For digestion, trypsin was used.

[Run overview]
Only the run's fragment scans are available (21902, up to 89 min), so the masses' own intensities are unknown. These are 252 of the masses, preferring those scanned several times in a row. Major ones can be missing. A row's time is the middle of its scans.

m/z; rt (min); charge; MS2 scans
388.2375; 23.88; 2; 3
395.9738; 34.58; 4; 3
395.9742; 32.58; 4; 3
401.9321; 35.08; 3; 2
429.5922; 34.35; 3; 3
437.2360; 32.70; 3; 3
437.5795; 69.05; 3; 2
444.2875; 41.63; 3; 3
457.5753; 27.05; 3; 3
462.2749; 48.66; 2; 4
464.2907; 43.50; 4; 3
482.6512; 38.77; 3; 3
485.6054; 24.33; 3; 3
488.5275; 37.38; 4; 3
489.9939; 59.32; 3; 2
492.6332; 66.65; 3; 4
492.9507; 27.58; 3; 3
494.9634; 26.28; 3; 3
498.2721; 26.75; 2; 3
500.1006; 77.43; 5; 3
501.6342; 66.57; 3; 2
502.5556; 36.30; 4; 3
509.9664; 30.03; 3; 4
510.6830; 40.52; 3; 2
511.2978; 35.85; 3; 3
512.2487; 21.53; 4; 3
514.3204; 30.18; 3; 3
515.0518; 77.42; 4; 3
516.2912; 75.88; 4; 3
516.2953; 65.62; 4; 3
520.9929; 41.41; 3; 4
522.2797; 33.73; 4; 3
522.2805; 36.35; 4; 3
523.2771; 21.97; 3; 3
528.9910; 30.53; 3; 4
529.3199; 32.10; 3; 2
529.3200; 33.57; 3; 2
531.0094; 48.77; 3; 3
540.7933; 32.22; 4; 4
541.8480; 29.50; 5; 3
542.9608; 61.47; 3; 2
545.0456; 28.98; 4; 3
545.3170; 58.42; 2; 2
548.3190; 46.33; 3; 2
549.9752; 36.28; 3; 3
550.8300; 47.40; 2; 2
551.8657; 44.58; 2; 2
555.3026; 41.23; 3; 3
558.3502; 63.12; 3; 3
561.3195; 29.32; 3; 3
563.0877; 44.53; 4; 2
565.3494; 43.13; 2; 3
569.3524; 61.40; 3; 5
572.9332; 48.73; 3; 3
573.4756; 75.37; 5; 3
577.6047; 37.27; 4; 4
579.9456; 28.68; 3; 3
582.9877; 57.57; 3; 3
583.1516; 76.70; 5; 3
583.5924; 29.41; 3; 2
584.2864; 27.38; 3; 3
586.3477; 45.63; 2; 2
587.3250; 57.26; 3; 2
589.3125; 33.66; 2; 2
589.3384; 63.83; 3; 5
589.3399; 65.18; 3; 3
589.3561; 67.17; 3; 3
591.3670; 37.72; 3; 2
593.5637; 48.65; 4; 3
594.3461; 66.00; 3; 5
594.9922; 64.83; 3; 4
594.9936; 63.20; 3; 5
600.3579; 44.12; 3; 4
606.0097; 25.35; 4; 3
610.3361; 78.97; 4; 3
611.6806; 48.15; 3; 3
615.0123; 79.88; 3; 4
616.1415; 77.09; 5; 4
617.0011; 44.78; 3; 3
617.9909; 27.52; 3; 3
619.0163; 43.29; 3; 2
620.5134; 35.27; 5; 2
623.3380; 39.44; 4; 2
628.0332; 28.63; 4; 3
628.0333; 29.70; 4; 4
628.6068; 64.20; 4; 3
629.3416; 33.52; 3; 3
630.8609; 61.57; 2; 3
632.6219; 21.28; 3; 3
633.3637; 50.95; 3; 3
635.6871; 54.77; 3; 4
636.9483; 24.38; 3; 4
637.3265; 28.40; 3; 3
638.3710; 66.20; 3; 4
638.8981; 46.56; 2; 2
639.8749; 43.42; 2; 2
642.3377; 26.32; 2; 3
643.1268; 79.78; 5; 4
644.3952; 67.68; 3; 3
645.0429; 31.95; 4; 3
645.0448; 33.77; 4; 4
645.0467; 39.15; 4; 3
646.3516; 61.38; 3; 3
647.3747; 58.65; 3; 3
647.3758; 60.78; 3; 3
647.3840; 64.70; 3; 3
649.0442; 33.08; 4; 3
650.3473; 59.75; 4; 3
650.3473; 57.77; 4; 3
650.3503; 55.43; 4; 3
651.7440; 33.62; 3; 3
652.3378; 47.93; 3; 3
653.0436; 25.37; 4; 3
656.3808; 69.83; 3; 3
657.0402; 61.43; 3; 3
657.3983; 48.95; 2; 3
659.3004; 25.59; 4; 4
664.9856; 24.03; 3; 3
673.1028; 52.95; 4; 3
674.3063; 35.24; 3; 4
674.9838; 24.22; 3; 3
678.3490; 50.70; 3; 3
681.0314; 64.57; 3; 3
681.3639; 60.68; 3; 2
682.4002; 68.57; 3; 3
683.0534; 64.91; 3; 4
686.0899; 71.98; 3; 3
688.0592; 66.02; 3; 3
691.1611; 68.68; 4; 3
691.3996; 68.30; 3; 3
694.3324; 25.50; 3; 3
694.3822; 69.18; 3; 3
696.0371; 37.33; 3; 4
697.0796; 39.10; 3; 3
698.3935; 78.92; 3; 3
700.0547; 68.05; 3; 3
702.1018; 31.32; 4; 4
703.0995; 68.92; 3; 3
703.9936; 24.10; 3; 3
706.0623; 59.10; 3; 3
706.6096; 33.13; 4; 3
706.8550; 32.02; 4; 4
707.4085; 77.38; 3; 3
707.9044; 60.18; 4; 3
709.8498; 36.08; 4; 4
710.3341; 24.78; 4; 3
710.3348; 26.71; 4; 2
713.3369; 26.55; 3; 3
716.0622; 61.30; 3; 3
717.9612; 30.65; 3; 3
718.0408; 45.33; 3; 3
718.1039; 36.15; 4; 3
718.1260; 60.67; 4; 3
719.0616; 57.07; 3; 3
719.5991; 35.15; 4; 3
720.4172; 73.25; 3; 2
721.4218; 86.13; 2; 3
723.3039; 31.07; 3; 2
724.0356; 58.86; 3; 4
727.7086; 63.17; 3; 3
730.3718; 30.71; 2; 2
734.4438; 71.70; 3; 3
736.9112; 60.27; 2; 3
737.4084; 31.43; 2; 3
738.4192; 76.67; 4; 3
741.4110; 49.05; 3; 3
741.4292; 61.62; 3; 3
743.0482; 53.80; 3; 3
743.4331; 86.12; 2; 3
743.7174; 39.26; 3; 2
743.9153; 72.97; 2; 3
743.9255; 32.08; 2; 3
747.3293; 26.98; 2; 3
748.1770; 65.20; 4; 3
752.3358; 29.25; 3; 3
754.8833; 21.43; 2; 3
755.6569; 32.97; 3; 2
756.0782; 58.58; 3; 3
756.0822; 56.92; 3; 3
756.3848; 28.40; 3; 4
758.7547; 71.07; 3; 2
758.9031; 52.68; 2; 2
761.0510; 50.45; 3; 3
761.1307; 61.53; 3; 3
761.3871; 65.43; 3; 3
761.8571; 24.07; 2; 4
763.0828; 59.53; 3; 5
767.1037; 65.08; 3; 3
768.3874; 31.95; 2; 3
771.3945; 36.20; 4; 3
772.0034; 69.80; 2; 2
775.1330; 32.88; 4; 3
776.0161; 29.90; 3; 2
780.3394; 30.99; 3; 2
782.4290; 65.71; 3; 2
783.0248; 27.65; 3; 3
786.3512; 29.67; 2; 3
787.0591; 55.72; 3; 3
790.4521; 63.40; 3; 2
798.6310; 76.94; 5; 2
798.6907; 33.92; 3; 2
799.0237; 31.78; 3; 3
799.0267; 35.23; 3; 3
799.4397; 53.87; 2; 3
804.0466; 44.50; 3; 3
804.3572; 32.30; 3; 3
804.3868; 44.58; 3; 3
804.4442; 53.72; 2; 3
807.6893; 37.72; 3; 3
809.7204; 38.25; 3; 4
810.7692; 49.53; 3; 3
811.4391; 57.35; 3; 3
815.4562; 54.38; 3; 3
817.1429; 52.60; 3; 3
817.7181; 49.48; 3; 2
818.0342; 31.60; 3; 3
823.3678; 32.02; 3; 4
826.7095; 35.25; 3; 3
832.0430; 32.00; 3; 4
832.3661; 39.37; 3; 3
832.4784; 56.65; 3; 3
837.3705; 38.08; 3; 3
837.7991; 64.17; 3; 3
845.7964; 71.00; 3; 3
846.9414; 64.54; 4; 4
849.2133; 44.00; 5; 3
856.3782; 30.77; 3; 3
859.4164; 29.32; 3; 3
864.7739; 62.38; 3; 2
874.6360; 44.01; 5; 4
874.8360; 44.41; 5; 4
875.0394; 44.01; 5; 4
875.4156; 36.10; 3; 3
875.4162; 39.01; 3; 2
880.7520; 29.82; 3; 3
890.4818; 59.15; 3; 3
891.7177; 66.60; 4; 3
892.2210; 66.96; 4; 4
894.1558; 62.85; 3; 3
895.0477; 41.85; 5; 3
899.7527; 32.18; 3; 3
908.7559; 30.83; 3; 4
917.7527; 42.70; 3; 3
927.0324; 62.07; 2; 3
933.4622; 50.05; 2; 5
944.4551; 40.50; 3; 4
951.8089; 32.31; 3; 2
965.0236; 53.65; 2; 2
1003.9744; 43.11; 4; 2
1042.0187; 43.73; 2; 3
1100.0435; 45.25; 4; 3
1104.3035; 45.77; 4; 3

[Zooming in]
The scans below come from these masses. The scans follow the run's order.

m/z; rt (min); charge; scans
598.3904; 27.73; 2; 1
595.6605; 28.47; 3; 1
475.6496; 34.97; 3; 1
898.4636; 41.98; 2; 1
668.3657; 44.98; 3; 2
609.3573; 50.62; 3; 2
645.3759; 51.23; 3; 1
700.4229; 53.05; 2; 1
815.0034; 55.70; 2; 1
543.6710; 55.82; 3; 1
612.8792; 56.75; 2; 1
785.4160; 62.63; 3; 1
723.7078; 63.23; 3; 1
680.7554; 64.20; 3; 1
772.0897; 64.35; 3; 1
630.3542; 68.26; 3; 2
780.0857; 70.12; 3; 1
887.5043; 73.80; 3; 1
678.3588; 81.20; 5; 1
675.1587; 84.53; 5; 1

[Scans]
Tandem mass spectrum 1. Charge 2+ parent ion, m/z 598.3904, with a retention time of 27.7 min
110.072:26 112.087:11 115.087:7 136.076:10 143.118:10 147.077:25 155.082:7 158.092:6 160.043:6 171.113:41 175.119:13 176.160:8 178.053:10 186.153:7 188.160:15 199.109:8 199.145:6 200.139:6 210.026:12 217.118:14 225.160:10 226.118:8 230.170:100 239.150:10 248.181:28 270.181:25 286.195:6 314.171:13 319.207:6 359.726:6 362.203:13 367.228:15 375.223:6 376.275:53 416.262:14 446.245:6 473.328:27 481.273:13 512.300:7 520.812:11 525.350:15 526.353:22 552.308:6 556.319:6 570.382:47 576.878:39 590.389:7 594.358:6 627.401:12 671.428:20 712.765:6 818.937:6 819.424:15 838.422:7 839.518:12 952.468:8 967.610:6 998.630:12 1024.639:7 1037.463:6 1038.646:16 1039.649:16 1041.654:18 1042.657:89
Proposed peptide: VAVVRTPPK(tmt)
Assignment confidence: 0.99
Annotation:
immonium R-NH3	112.087
a2	143.118
b2	171.113
intact tag	230.170
b3	270.181
y1	376.275
y2	473.328
b5	525.350
y3	570.382
y4	671.428

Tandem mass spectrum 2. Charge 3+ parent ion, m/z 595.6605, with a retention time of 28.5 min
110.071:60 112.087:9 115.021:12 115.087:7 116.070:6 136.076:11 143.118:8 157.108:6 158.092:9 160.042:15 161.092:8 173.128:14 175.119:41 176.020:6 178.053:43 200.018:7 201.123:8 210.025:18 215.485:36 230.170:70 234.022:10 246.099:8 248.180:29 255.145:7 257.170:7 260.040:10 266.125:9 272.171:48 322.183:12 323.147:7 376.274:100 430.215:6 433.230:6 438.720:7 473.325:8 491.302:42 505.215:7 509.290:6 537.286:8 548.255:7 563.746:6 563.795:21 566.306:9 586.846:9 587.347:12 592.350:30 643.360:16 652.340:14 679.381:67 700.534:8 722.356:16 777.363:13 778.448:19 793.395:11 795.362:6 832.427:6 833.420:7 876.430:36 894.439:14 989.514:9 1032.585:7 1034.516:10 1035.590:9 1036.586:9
Proposed peptide: VTQAGHQATIVSTDK(tmt)
Assignment confidence: 0.99
Annotation:
immonium H	110.071
a2	173.128
b2	201.123
intact tag	230.170
int. HQ	266.125
int. GHQ	323.147
y1	376.274
b9-H2O^2	438.720
y2	491.302
y3	592.350
y4	679.381
b7	722.356
y5	778.448
b8	793.395
b9-H2O	876.430
b9	894.439
b10-H2O	989.514

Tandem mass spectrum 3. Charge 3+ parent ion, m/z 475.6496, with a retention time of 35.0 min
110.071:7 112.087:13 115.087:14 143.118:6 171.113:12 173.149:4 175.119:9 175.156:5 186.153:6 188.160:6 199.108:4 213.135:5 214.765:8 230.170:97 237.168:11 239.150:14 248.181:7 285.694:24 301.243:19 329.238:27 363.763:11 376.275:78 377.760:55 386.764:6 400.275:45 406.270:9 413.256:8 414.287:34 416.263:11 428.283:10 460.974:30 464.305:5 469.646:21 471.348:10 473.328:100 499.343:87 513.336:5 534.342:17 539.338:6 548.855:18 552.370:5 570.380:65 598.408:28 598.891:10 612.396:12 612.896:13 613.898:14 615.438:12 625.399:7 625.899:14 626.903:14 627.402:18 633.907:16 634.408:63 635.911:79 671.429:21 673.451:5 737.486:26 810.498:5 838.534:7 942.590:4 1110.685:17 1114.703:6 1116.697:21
Compared with scan 1, the neutral mass is about 229.16 Da heavier. Recurring here: that scan's y1, y2, y3 and y4. Moved by the same mass: scan 1's b2 to 400.275, b3 to 499.343.
Proposed peptide: (tmt)-VAVVRTPPK(tmt)
Assignment confidence: 0.99
Annotation:
immonium R-NH3	112.087
int. AV-CO	143.118
int. AV	171.113
int. TP	199.108
intact tag	230.170
y2^2	237.168
y3^2	285.694
a1	301.243
b1	329.238
y1	376.275
b5^2	377.760
b2	400.275
b6^2	428.283
precursor-H2O^3	469.646
a3	471.348
y2	473.328
b3	499.343
y7^2	513.336
y8^2	548.855
y3-H2O	552.370
y3	570.380
b4	598.408
y4	671.429
b5-NH3	737.486
y5-NH3	810.498
b6-NH3	838.534

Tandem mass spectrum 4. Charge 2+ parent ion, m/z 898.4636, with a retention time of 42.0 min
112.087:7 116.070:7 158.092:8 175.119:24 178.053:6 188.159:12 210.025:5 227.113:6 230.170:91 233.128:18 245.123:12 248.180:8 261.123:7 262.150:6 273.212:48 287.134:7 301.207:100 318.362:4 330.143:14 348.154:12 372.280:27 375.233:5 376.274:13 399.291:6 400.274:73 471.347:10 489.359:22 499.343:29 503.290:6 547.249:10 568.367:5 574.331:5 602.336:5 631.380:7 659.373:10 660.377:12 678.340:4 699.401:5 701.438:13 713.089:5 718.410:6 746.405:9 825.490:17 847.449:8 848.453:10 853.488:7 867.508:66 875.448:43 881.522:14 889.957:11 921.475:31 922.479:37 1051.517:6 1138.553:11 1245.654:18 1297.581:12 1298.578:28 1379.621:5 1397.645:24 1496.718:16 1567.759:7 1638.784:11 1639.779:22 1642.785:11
Proposed peptide: (tmt)-AVVC(cam)SEPYSAQLSR
Assignment confidence: 0.99
Annotation:
immonium R-NH3	112.087
y1-NH3	158.092
y1	175.119
intact tag	230.170
int. PY-CO	233.128
y2-NH3	245.123
int. PY	261.123
y2	262.150
a1	273.212
int. SAQ	287.134
b1	301.207
int. PYS-H2O	330.143
int. PYS	348.154
a2	372.280
y3	375.233
b2	400.274
a3	471.347
b3	499.343
y4	503.290
int. PYSAQ	547.249
y5	574.331
a4	631.380
b4	659.373
a5	718.410
b5	746.405
a6	847.449
b6	875.448
precursor-NH3^2	889.957
y8	921.475
y11	1297.581
y12-NH3	1379.621

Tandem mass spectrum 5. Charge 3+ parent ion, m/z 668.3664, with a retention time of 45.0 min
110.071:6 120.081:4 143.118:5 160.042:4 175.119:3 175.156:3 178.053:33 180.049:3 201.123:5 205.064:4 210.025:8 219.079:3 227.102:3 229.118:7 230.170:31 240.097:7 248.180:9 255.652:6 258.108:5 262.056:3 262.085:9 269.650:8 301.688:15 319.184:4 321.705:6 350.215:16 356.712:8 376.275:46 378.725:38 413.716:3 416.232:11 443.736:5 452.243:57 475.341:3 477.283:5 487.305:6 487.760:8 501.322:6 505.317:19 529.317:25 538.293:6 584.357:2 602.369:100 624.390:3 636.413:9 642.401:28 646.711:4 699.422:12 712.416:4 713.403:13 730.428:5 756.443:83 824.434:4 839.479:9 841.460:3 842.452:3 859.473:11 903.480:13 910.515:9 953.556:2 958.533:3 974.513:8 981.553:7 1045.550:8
Proposed peptide: (tmt)-GEILGGM(ox)AAVEQPEK(tmt)
Assignment confidence: 0.99
Annotation:
int. VE-CO	201.123
int. GM(ox)	205.064
int. M(ox)A	219.079
int. PE	227.102
int. VE	229.118
intact tag	230.170
int. EQ-H2O	240.097
int. EQ	258.108
int. GGM(ox)	262.085
y3^2	301.688
y4-H2O^2	356.712
y1	376.275
b2	416.232
y2-H2O	487.305
a3	501.322
y2	505.317
b3	529.317
y3-H2O	584.357
y3	602.369
b4-H2O	624.390
b4	642.401
b5	699.422
y4-H2O	712.416
y4-NH3	713.403
y4	730.428
b6	756.443
b7-CH4SO	839.479
y5-H2O	841.460
y5	859.473
b7	903.480
b8-CH4SO	910.515
y6	958.533
b8	974.513
b9-CH4SO	981.553
b9	1045.550

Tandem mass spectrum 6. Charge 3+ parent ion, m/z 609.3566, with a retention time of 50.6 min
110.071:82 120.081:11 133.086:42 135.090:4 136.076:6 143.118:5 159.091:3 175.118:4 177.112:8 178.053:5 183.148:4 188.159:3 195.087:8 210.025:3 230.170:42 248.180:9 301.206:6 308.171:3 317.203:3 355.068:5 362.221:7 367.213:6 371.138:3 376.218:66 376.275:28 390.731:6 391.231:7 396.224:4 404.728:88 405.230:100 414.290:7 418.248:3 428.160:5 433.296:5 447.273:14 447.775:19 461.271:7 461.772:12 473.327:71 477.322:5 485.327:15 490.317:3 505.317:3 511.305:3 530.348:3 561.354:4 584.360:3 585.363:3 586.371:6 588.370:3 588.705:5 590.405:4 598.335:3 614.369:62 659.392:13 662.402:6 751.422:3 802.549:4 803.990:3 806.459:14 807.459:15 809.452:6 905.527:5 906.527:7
Proposed peptide: (tmt)-ALAEHGIVFGEPK(tmt)
Assignment confidence: 0.99
Annotation:
immonium H	110.071
immonium F	120.081
int. HG	195.087
intact tag	230.170
b1	301.206
int. HGI	308.171
b5-H2O^2	367.213
b5^2	376.218
y1	376.275
b6^2	404.728
b2	414.290
b7^2	461.271
y2	473.327
b3	485.327
y3-H2O	584.360
a4	586.371
y9-NH3^2	598.335
b4	614.369
y4	659.392
b5	751.422
y5	806.459
y6	905.527

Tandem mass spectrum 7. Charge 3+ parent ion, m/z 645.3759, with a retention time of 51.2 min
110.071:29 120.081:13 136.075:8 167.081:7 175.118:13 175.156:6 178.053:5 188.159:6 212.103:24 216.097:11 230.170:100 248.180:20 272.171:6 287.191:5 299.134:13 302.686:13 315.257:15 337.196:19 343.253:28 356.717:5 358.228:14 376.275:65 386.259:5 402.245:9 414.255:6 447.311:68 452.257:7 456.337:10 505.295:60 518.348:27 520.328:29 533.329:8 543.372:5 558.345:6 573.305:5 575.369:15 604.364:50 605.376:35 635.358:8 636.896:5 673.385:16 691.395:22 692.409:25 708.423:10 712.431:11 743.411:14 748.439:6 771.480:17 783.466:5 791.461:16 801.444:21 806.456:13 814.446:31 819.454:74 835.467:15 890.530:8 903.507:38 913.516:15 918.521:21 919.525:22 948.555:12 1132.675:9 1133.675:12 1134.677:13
Proposed peptide: (tmt)-GAFVSQVLPNSSAAK(tmt)
Assignment confidence: 0.99
Annotation:
immonium F	120.081
int. PN	212.103
int. SQ	216.097
intact tag	230.170
b1	287.191
int. PNS	299.134
b2	358.228
y1	376.275
y2	447.311
y7^2	452.257
b3	505.295
y3	518.348
b4	604.364
y4	605.376
b5-H2O	673.385
b5	691.395
y5	692.409
a6	791.461
b6-H2O	801.444
y6	806.456
b6	819.454
a7	890.530
y7	903.507
b7	918.521
b7 13C	919.525

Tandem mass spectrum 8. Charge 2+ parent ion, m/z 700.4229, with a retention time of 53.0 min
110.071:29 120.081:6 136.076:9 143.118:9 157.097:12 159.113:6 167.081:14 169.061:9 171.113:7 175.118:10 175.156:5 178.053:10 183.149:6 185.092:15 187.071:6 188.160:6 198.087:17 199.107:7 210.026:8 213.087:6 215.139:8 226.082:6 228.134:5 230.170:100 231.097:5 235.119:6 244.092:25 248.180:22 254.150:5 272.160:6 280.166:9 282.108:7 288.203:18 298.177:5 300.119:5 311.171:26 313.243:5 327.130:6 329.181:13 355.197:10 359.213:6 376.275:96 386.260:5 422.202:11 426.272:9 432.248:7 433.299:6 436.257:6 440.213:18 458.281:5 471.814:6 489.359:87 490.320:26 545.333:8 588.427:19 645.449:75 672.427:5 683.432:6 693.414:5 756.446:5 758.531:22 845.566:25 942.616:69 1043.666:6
Proposed peptide: EGGLTPSLGVLK(tmt)
Assignment confidence: 0.99
Annotation:
int. GL-CO	143.118
int. GV	157.097
int. PS-H2O	167.081
b2-H2O	169.061
int. GL	171.113
int. PS	185.092
b2	187.071
int. TP	199.107
int. LT	215.139
b3-H2O	226.082
int. GGL	228.134
intact tag	230.170
b3	244.092
int. GLT-H2O	254.150
int. GLT	272.160
int. PSL-H2O	280.166
int. PSL	298.177
int. GGLT	329.181
int. PSLG	355.197
y1	376.275
b5-H2O	440.213
y7^2	471.814
y2	489.359
y3	588.427
y4	645.449
y5	758.531
y6	845.566
y7	942.616
y8	1043.666

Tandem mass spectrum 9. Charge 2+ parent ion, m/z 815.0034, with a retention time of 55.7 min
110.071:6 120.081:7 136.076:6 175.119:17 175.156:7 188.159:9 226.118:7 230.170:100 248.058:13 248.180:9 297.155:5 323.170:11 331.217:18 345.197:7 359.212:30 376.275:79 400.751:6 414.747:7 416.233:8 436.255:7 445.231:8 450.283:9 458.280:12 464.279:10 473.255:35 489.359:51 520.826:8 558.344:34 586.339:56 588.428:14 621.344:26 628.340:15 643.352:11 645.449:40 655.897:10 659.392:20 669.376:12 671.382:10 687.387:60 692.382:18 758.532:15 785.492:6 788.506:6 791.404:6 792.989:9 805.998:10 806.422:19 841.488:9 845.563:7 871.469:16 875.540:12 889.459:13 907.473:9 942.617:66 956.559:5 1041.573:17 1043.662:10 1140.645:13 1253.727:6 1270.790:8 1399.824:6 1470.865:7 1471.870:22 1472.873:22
Relative to scan 8, the neutral mass is about 229.16 Da heavier. The peaks in common include that scan's y1, y2, y3, y4, y5, y6, y7 and y8. Moved by the same mass: scan 8's b2 to 416.233, b3 to 473.255.
Proposed peptide: (tmt)-EGGLTPSLGVLK(tmt)
Assignment confidence: 0.99
Annotation:
intact tag	230.170
a1	331.217
b1	359.212
y1	376.275
b2	416.233
b3	473.255
y2	489.359
a4	558.344
b4	586.339
y3	588.428
y4	645.449
a5	659.392
b5-H2O	669.376
b5	687.387
y5	758.532
precursor-H2O^2	805.998
y6	845.563
b7	871.469
y7	942.617
b9	1041.573
y8	1043.662
b10	1140.645
b11	1253.727
y11	1270.790

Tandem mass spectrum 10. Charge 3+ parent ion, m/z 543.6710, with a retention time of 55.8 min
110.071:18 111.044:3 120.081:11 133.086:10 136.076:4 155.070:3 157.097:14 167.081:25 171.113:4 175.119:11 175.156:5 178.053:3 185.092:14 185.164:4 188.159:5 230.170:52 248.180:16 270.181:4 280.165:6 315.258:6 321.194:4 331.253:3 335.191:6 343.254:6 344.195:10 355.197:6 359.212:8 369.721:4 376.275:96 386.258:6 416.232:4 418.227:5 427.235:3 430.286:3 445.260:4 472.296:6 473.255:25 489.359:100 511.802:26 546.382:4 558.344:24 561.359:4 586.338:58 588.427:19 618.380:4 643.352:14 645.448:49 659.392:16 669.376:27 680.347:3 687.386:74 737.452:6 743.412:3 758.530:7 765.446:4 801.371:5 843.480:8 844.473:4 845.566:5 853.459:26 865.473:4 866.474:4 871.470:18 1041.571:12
Same neutral mass as scan 9, at another charge and at about the same time. The peaks in common include that scan's b7, b9, y1, y2, y3, y4, y5 and y6.
Proposed peptide: (tmt)-EGGLTPSLGVLK(tmt)
Assignment confidence: 0.99
Annotation:
int. GV	157.097
int. PS-H2O	167.081
int. GL	171.113
int. PS	185.092
intact tag	230.170
int. LGV	270.181
int. PSLG	355.197
b1	359.212
y1	376.275
b2	416.232
a3	445.260
b3	473.255
y2	489.359
a4	558.344
b4	586.338
y3	588.427
y4	645.448
a5	659.392
b5-H2O	669.376
b5	687.386
y5	758.530
a7	843.480
y6	845.566
b7-H2O	853.459
b7	871.470
b9	1041.571

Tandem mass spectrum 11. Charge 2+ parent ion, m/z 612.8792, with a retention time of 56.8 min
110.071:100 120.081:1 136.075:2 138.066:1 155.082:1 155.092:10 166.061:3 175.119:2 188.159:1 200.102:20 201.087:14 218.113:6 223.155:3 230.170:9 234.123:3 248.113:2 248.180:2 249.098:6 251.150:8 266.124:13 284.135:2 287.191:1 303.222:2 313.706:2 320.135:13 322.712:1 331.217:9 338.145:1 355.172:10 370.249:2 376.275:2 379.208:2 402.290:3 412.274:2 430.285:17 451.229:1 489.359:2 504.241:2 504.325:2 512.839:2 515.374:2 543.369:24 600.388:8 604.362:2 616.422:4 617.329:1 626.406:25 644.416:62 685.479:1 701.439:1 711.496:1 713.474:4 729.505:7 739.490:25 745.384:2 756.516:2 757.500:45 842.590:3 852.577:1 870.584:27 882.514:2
Proposed peptide: (tmt)-TVLTILHQA
Assignment confidence: 0.99
Annotation:
immonium H	110.071
y2-H2O	200.102
y2-NH3	201.087
y2	218.113
int. LH-CO	223.155
intact tag	230.170
int. LH	251.150
int. HQ	266.124
a1	303.222
b1	331.217
y3-NH3	338.145
y3	355.172
int. LHQ	379.208
a2	402.290
b2-H2O	412.274
b2	430.285
y4-NH3	451.229
b7^2	504.325
a3	515.374
b3	543.369
precursor-NH3^2	604.362
a4	616.422
b4-H2O	626.406
b4	644.416
a5	729.505
b5-H2O	739.490
b5	757.500
a6	842.590
b6-H2O	852.577
b6	870.584

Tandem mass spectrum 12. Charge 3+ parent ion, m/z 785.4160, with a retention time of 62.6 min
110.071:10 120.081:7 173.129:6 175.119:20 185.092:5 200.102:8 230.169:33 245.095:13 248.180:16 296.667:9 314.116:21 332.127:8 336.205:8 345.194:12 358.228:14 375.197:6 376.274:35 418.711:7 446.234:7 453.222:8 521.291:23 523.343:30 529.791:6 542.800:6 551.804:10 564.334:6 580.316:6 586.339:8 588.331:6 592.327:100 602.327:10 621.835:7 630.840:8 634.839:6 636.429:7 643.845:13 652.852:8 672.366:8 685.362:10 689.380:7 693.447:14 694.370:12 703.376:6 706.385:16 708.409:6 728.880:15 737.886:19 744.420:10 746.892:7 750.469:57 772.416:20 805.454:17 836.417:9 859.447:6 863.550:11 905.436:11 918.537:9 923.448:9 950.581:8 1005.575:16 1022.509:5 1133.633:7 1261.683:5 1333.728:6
Proposed peptide: (tmt)-QYAPM(ox)SVAQQSLVLFAAER
Assignment confidence: 0.99
Annotation:
immonium F	120.081
y1	175.119
intact tag	230.169
int. PM(ox)S-H2O	314.116
int. PM(ox)S	332.127
b1	358.228
y3	375.197
y4	446.234
b2	521.291
a3	564.334
b3	592.327
b4	689.380
y6	706.385
b5-CH4SO	772.416
y7	805.454
b5	836.417
b6-CH4SO	859.447
b6-H2O	905.436
y8	918.537
b6	923.448
y9	1005.575
b7	1022.509
y10	1133.633
y11	1261.683
Likely also present: (tmt)-GIRDATSATTTTSLGGLFK(tmt) [z=3] - y1 376.274, y2 523.343, y3 636.429, y4 693.447, y5 750.469, y6 863.550, y7 950.581

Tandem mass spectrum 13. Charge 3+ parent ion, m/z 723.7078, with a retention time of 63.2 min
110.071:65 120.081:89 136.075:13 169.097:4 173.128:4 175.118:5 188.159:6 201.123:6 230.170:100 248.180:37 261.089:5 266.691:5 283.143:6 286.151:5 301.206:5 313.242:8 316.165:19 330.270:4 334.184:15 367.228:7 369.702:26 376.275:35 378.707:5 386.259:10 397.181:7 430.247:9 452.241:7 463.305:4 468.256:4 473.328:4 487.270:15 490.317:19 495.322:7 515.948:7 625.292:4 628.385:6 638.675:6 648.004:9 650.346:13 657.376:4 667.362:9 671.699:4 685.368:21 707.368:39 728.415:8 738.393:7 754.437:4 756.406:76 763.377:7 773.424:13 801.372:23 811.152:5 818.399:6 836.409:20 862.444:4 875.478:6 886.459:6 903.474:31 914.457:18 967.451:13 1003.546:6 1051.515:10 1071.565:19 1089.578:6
Proposed peptide: (tmt)-AEGPTAFVSIMEGC(cam)NK(tmt)
Assignment confidence: 0.99
Annotation:
immonium F	120.081
int. SI-CO	173.128
int. SI	201.123
intact tag	230.170
int. ME	261.089
b1	301.206
y1	376.275
b2	430.247
b3	487.270
y2	490.317
y3	650.346
a5	657.376
b5-H2O	667.362
b5	685.368
y4	707.368
a6	728.415
b6-H2O	738.393
b6	756.406
y5-H2O	818.399
y5	836.409
a7	875.478
b7	903.474
y6	967.451
b9-H2O	1071.565
b9	1089.578

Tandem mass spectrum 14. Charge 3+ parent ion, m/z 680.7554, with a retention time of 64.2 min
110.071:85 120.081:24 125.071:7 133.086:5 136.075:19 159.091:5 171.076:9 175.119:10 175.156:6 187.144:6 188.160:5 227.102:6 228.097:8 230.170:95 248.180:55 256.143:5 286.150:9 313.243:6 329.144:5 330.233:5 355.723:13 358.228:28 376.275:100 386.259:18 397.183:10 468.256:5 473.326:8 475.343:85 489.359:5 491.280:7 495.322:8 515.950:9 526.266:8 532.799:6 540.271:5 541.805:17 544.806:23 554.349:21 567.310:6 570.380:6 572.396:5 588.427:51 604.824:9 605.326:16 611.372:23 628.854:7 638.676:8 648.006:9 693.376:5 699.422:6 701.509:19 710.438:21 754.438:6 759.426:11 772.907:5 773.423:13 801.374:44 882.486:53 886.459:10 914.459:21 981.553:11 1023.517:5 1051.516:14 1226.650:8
Proposed peptide: (tmt)-QPVGVGDVTSGLLLVK(tmt)
Assignment confidence: 0.99
Annotation:
intact tag	230.170
int. GVGD	329.144
a1	330.233
b1	358.228
y1	376.275
y2	475.343
b3	554.349
y3	588.427
b4	611.372
y4	701.509
b5	710.438
b7	882.486
b8	981.553
b11	1226.650

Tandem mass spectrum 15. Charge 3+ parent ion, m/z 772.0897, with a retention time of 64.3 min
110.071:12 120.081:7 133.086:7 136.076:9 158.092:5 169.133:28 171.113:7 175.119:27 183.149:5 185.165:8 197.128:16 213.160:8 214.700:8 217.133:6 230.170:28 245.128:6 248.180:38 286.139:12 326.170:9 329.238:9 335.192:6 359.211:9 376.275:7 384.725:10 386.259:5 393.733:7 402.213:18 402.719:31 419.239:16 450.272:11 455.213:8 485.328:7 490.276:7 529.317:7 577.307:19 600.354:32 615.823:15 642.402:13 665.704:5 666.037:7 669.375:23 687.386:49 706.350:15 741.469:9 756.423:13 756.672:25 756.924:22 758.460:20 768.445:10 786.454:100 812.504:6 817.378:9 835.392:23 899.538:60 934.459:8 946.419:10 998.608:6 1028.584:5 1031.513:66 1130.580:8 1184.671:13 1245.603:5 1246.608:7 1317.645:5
Proposed peptide: (tmt)-VGVDSVLVADVPVEESAPFR
Assignment confidence: 0.99
Annotation:
immonium F	120.081
y1-NH3	158.092
int. VP-CO	169.133
int. VA	171.113
y1	175.119
int. VL-CO	185.165
int. VP	197.128
int. VL	213.160
int. PF-CO	217.133
intact tag	230.170
int. PF	245.128
int. VAD	286.139
int. PVE	326.170
b1	329.238
b2	386.259
y3-NH3	402.213
y3	419.239
int. PVEE	455.213
b3	485.328
y4	490.276
y5	577.307
b4	600.354
b5-H2O	669.375
b5	687.386
y6	706.350
a6	758.460
b6-H2O	768.445
b6	786.454
y7-H2O	817.378
y7	835.392
b7	899.538
y8	934.459
b8	998.608
y9	1031.513
y10	1130.580
b10	1184.671
y11	1245.603
y11 13C	1246.608

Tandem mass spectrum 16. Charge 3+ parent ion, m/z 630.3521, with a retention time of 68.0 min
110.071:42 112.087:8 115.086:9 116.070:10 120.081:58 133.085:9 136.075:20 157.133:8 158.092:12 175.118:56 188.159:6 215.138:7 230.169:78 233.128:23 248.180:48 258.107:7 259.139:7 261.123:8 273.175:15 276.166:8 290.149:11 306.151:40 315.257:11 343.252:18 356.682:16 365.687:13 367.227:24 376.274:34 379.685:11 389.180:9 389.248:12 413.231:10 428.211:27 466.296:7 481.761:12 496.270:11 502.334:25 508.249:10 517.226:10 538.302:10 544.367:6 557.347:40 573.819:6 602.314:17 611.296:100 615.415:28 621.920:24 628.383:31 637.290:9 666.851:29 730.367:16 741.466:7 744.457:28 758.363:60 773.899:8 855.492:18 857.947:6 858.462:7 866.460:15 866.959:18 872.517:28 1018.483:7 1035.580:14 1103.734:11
Proposed peptide: (tmt)-LVDAINQLREGFER
Assignment confidence: 0.99
Annotation:
immonium R-NH3	112.087
immonium F	120.081
y1-NH3	158.092
y1	175.118
intact tag	230.169
a1	315.257
b1	343.252
y4	508.249
b3	557.347
b4	628.383
y5	637.290
y11^2	666.851
b5	741.466
y13^2	773.899
Likely also present: (tmt)-HEDFPYQEILLTR [z=3] - y2 276.166, y3 389.248, b2 496.270, y4 502.334, b3 611.296, y5 615.415, y6 744.457, b4 758.363, y7 872.517, b6 1018.483, y8 1035.580

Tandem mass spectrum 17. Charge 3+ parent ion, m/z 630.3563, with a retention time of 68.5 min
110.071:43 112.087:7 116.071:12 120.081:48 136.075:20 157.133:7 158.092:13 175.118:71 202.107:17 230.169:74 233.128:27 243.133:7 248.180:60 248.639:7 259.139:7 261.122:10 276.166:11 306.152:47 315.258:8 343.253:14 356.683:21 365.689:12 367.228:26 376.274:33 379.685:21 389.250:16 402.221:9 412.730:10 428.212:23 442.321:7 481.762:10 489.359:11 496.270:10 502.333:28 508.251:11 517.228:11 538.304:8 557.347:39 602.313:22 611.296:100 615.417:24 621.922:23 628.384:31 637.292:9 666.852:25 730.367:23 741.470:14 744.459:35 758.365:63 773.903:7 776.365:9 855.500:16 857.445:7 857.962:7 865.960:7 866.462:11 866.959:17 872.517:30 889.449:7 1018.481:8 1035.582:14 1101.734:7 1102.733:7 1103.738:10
The same precursor as scan 16 and at about the same time. Shared peaks include scan 16's b3, b4, b5, y1, y4, y5, y11^2 and y13^2.
Proposed peptide: (tmt)-LVDAINQLREGFER
Assignment confidence: 0.90
Annotation:
immonium R-NH3	112.087
immonium F	120.081
y1-NH3	158.092
y1	175.118
intact tag	230.169
a1	315.258
b1	343.253
b2	442.321
y4	508.251
b3	557.347
b4	628.384
y5	637.292
y11^2	666.852
b5	741.470
y13^2	773.903
y6-NH3	776.365
b13^2	857.962
y7-NH3	889.449
Likely also present: (tmt)-HEDFPYQEILLTR [z=3] - y2 276.166, y3 389.250, b2 496.270, y4 502.333, b3 611.296, y5 615.417, y6 744.459, b4 758.365, y7 872.517, b6 1018.481, y8 1035.582

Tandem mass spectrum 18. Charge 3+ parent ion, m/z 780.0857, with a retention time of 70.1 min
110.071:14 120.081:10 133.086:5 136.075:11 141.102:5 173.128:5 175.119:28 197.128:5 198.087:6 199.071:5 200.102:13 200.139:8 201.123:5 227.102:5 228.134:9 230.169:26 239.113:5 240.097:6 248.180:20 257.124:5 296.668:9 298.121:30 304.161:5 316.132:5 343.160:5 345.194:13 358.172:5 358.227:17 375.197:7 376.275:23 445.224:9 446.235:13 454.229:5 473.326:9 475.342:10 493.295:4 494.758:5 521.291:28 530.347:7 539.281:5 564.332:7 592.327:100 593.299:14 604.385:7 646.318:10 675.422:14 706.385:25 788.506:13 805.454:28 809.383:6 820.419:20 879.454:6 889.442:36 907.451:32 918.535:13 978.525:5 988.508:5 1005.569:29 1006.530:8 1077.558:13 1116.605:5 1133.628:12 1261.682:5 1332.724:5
Relative to scan 12, the neutral mass is about 15.99 Da lighter. Shared peaks include that scan's y3, y4, y6, y7, y8, y9, y10 and y11. Shifted by that mass: scan 12's b5 to 820.419, b6 to 907.451.
Proposed peptide: (tmt)-QYAPMSVAQQSLVLFAAER
Assignment confidence: 0.99
Annotation:
immonium F	120.081
immonium Y	136.075
int. SL-CO	173.128
y1	175.119
int. AQ	200.102
int. SL	201.123
intact tag	230.169
int. QQ	257.124
int. PMS-H2O	298.121
y2	304.161
int. PMS	316.132
y3-NH3	358.172
b1	358.227
y3	375.197
y4	446.235
a2	493.295
b2	521.291
a3	564.332
b3	592.327
y5	593.299
y6	706.385
y7	805.454
b5	820.419
a6	879.454
b6-H2O	889.442
b6	907.451
y8	918.535
b7-H2O	988.508
y9	1005.569
b8	1077.558
y10-NH3	1116.605
y10	1133.628
y11	1261.682
y12	1332.724

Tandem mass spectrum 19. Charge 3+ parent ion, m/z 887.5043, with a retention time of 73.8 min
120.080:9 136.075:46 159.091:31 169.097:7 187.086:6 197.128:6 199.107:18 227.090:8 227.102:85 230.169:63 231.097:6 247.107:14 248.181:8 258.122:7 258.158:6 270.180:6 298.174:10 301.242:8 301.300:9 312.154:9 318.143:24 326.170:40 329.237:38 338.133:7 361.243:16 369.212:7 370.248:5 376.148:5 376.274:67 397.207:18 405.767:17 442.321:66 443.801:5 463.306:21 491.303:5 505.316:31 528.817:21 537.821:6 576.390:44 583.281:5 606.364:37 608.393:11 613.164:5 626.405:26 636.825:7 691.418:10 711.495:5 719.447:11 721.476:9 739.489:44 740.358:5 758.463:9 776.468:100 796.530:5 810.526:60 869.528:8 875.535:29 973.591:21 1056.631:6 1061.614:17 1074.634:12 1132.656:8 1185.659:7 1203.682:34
Proposed peptide: (tmt)-VIPSIAYTEPEVAWVGLTEK(tmt)
Assignment confidence: 0.99
Annotation:
immonium Y	136.075
immonium W	159.091
int. EP-CO	199.107
int. EP	227.102
intact tag	230.169
int. TE	231.097
int. AW	258.122
int. VGL	270.180
int. IPS	298.174
a1	301.242
int. PEV	326.170
b1	329.237
int. PSIA	369.212
y1	376.274
int. PEVA	397.207
b2	442.321
y2	505.316
int. PEVAW	583.281
y3	606.364
b4-H2O	608.393
b4	626.405
a5	711.495
y4	719.447
b5-H2O	721.476
b5	739.489
y5-H2O	758.463
y5	776.468
b6	810.526
y6	875.535
b7	973.591
b8-H2O	1056.631
y7	1061.614
b8	1074.634
y8	1132.656
b9-H2O	1185.659
b9	1203.682

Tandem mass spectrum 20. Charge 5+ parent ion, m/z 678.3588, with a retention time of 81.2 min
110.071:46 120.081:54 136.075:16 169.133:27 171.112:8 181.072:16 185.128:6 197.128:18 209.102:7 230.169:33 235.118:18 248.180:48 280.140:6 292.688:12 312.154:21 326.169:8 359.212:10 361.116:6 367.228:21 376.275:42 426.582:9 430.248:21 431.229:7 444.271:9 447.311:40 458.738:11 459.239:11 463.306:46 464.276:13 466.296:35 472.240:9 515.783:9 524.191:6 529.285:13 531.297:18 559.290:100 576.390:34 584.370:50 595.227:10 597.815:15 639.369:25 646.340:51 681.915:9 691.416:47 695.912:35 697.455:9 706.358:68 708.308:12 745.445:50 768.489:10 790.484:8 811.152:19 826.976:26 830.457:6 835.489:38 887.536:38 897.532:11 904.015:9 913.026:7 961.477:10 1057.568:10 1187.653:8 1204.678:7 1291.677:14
Proposed peptide: (tmt)-EAEFPTGIM(ox)LEQHAIAIPHC(cam)EAIHAK(tmt)
Assignment confidence: 0.99
Annotation:
immonium H	110.071
immonium F	120.081
int. GI	171.112
int. AI	185.128
int. HA	209.102
intact tag	230.169
int. PH	235.118
y3^2	292.688
b1	359.212
int. C(cam)EA	361.116
y1	376.275
b2	430.248
y9^3	431.229
y2	447.311
int. PHC(cam)E	524.191
y7^2	529.285
a3	531.297
b3	559.290
y3	584.370
int. PHC(cam)EA	595.227
y8^2	597.815
y9^2	646.340
y4	697.455
b4	706.358
int. PHC(cam)EAI	708.308
y5	768.489
y13^2	830.457
y6	897.532
b7	961.477
y7	1057.568
y9	1291.677

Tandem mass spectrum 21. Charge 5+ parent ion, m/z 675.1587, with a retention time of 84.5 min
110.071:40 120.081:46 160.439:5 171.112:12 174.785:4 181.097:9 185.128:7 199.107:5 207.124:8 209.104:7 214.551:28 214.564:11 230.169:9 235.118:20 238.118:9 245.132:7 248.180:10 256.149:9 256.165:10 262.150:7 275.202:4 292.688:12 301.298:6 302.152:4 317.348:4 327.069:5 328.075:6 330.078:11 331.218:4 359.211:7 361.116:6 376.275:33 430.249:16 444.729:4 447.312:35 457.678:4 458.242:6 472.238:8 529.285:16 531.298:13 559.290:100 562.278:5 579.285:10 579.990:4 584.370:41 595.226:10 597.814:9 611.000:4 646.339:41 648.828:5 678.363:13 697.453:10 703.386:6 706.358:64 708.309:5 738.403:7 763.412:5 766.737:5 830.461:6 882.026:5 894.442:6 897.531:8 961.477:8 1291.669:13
Compared with scan 20, the neutral mass is about 16.00 Da lighter. The peaks in common include scan 20's y3^2, y4, y6, y7^2, y8^2, y9, y9^2 and y13^2.
Proposed peptide: (tmt)-EAEFPTGIMLEQHAIAIPHC(cam)EAIHAK(tmt)
Assignment confidence: 0.99
Annotation:
immonium H	110.071
immonium F	120.081
int. GI	171.112
int. PT-H2O	181.097
int. AI	185.128
int. PT	199.107
int. PH-CO	207.124
int. HA	209.104
intact tag	230.169
int. PH	235.118
int. IM	245.132
int. AIA	256.165
y3^2	292.688
int. GIM	302.152
a1	331.218
b1	359.211
int. C(cam)EA	361.116
y1	376.275
b2	430.249
y2	447.312
y7^2	529.285
a3	531.298
b3	559.290
y3	584.370
int. PHC(cam)EA	595.226
y8^2	597.814
y9^2	646.339
a4	678.363
y4	697.453
b4	706.358
int. PHC(cam)EAI	708.309
y11^2	738.403
y18^3	766.737
y13^2	830.461
y6	897.531
b7	961.477
y9	1291.669

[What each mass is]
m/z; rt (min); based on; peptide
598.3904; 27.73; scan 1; VAVVRTPPK(tmt)
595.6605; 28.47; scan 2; VTQAGHQATIVSTDK(tmt)
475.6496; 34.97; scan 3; (tmt)-VAVVRTPPK(tmt)
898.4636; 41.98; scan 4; (tmt)-AVVC(cam)SEPYSAQLSR
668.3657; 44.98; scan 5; (tmt)-GEILGGM(ox)AAVEQPEK(tmt)
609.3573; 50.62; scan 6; (tmt)-ALAEHGIVFGEPK(tmt)
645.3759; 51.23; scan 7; (tmt)-GAFVSQVLPNSSAAK(tmt)
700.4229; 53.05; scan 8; EGGLTPSLGVLK(tmt)
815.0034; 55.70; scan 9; (tmt)-EGGLTPSLGVLK(tmt)
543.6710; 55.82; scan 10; (tmt)-EGGLTPSLGVLK(tmt)
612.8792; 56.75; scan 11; (tmt)-TVLTILHQA
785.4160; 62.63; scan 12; (tmt)-QYAPM(ox)SVAQQSLVLFAAER
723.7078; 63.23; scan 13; (tmt)-AEGPTAFVSIMEGC(cam)NK(tmt)
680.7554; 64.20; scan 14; (tmt)-QPVGVGDVTSGLLLVK(tmt)
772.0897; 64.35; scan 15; (tmt)-VGVDSVLVADVPVEESAPFR
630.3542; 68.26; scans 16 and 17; (tmt)-LVDAINQLREGFER
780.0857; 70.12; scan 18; (tmt)-QYAPMSVAQQSLVLFAAER
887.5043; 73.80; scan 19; (tmt)-VIPSIAYTEPEVAWVGLTEK(tmt)
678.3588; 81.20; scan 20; (tmt)-EAEFPTGIM(ox)LEQHAIAIPHC(cam)EAIHAK(tmt)
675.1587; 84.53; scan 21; (tmt)-EAEFPTGIMLEQHAIAIPHC(cam)EAIHAK(tmt)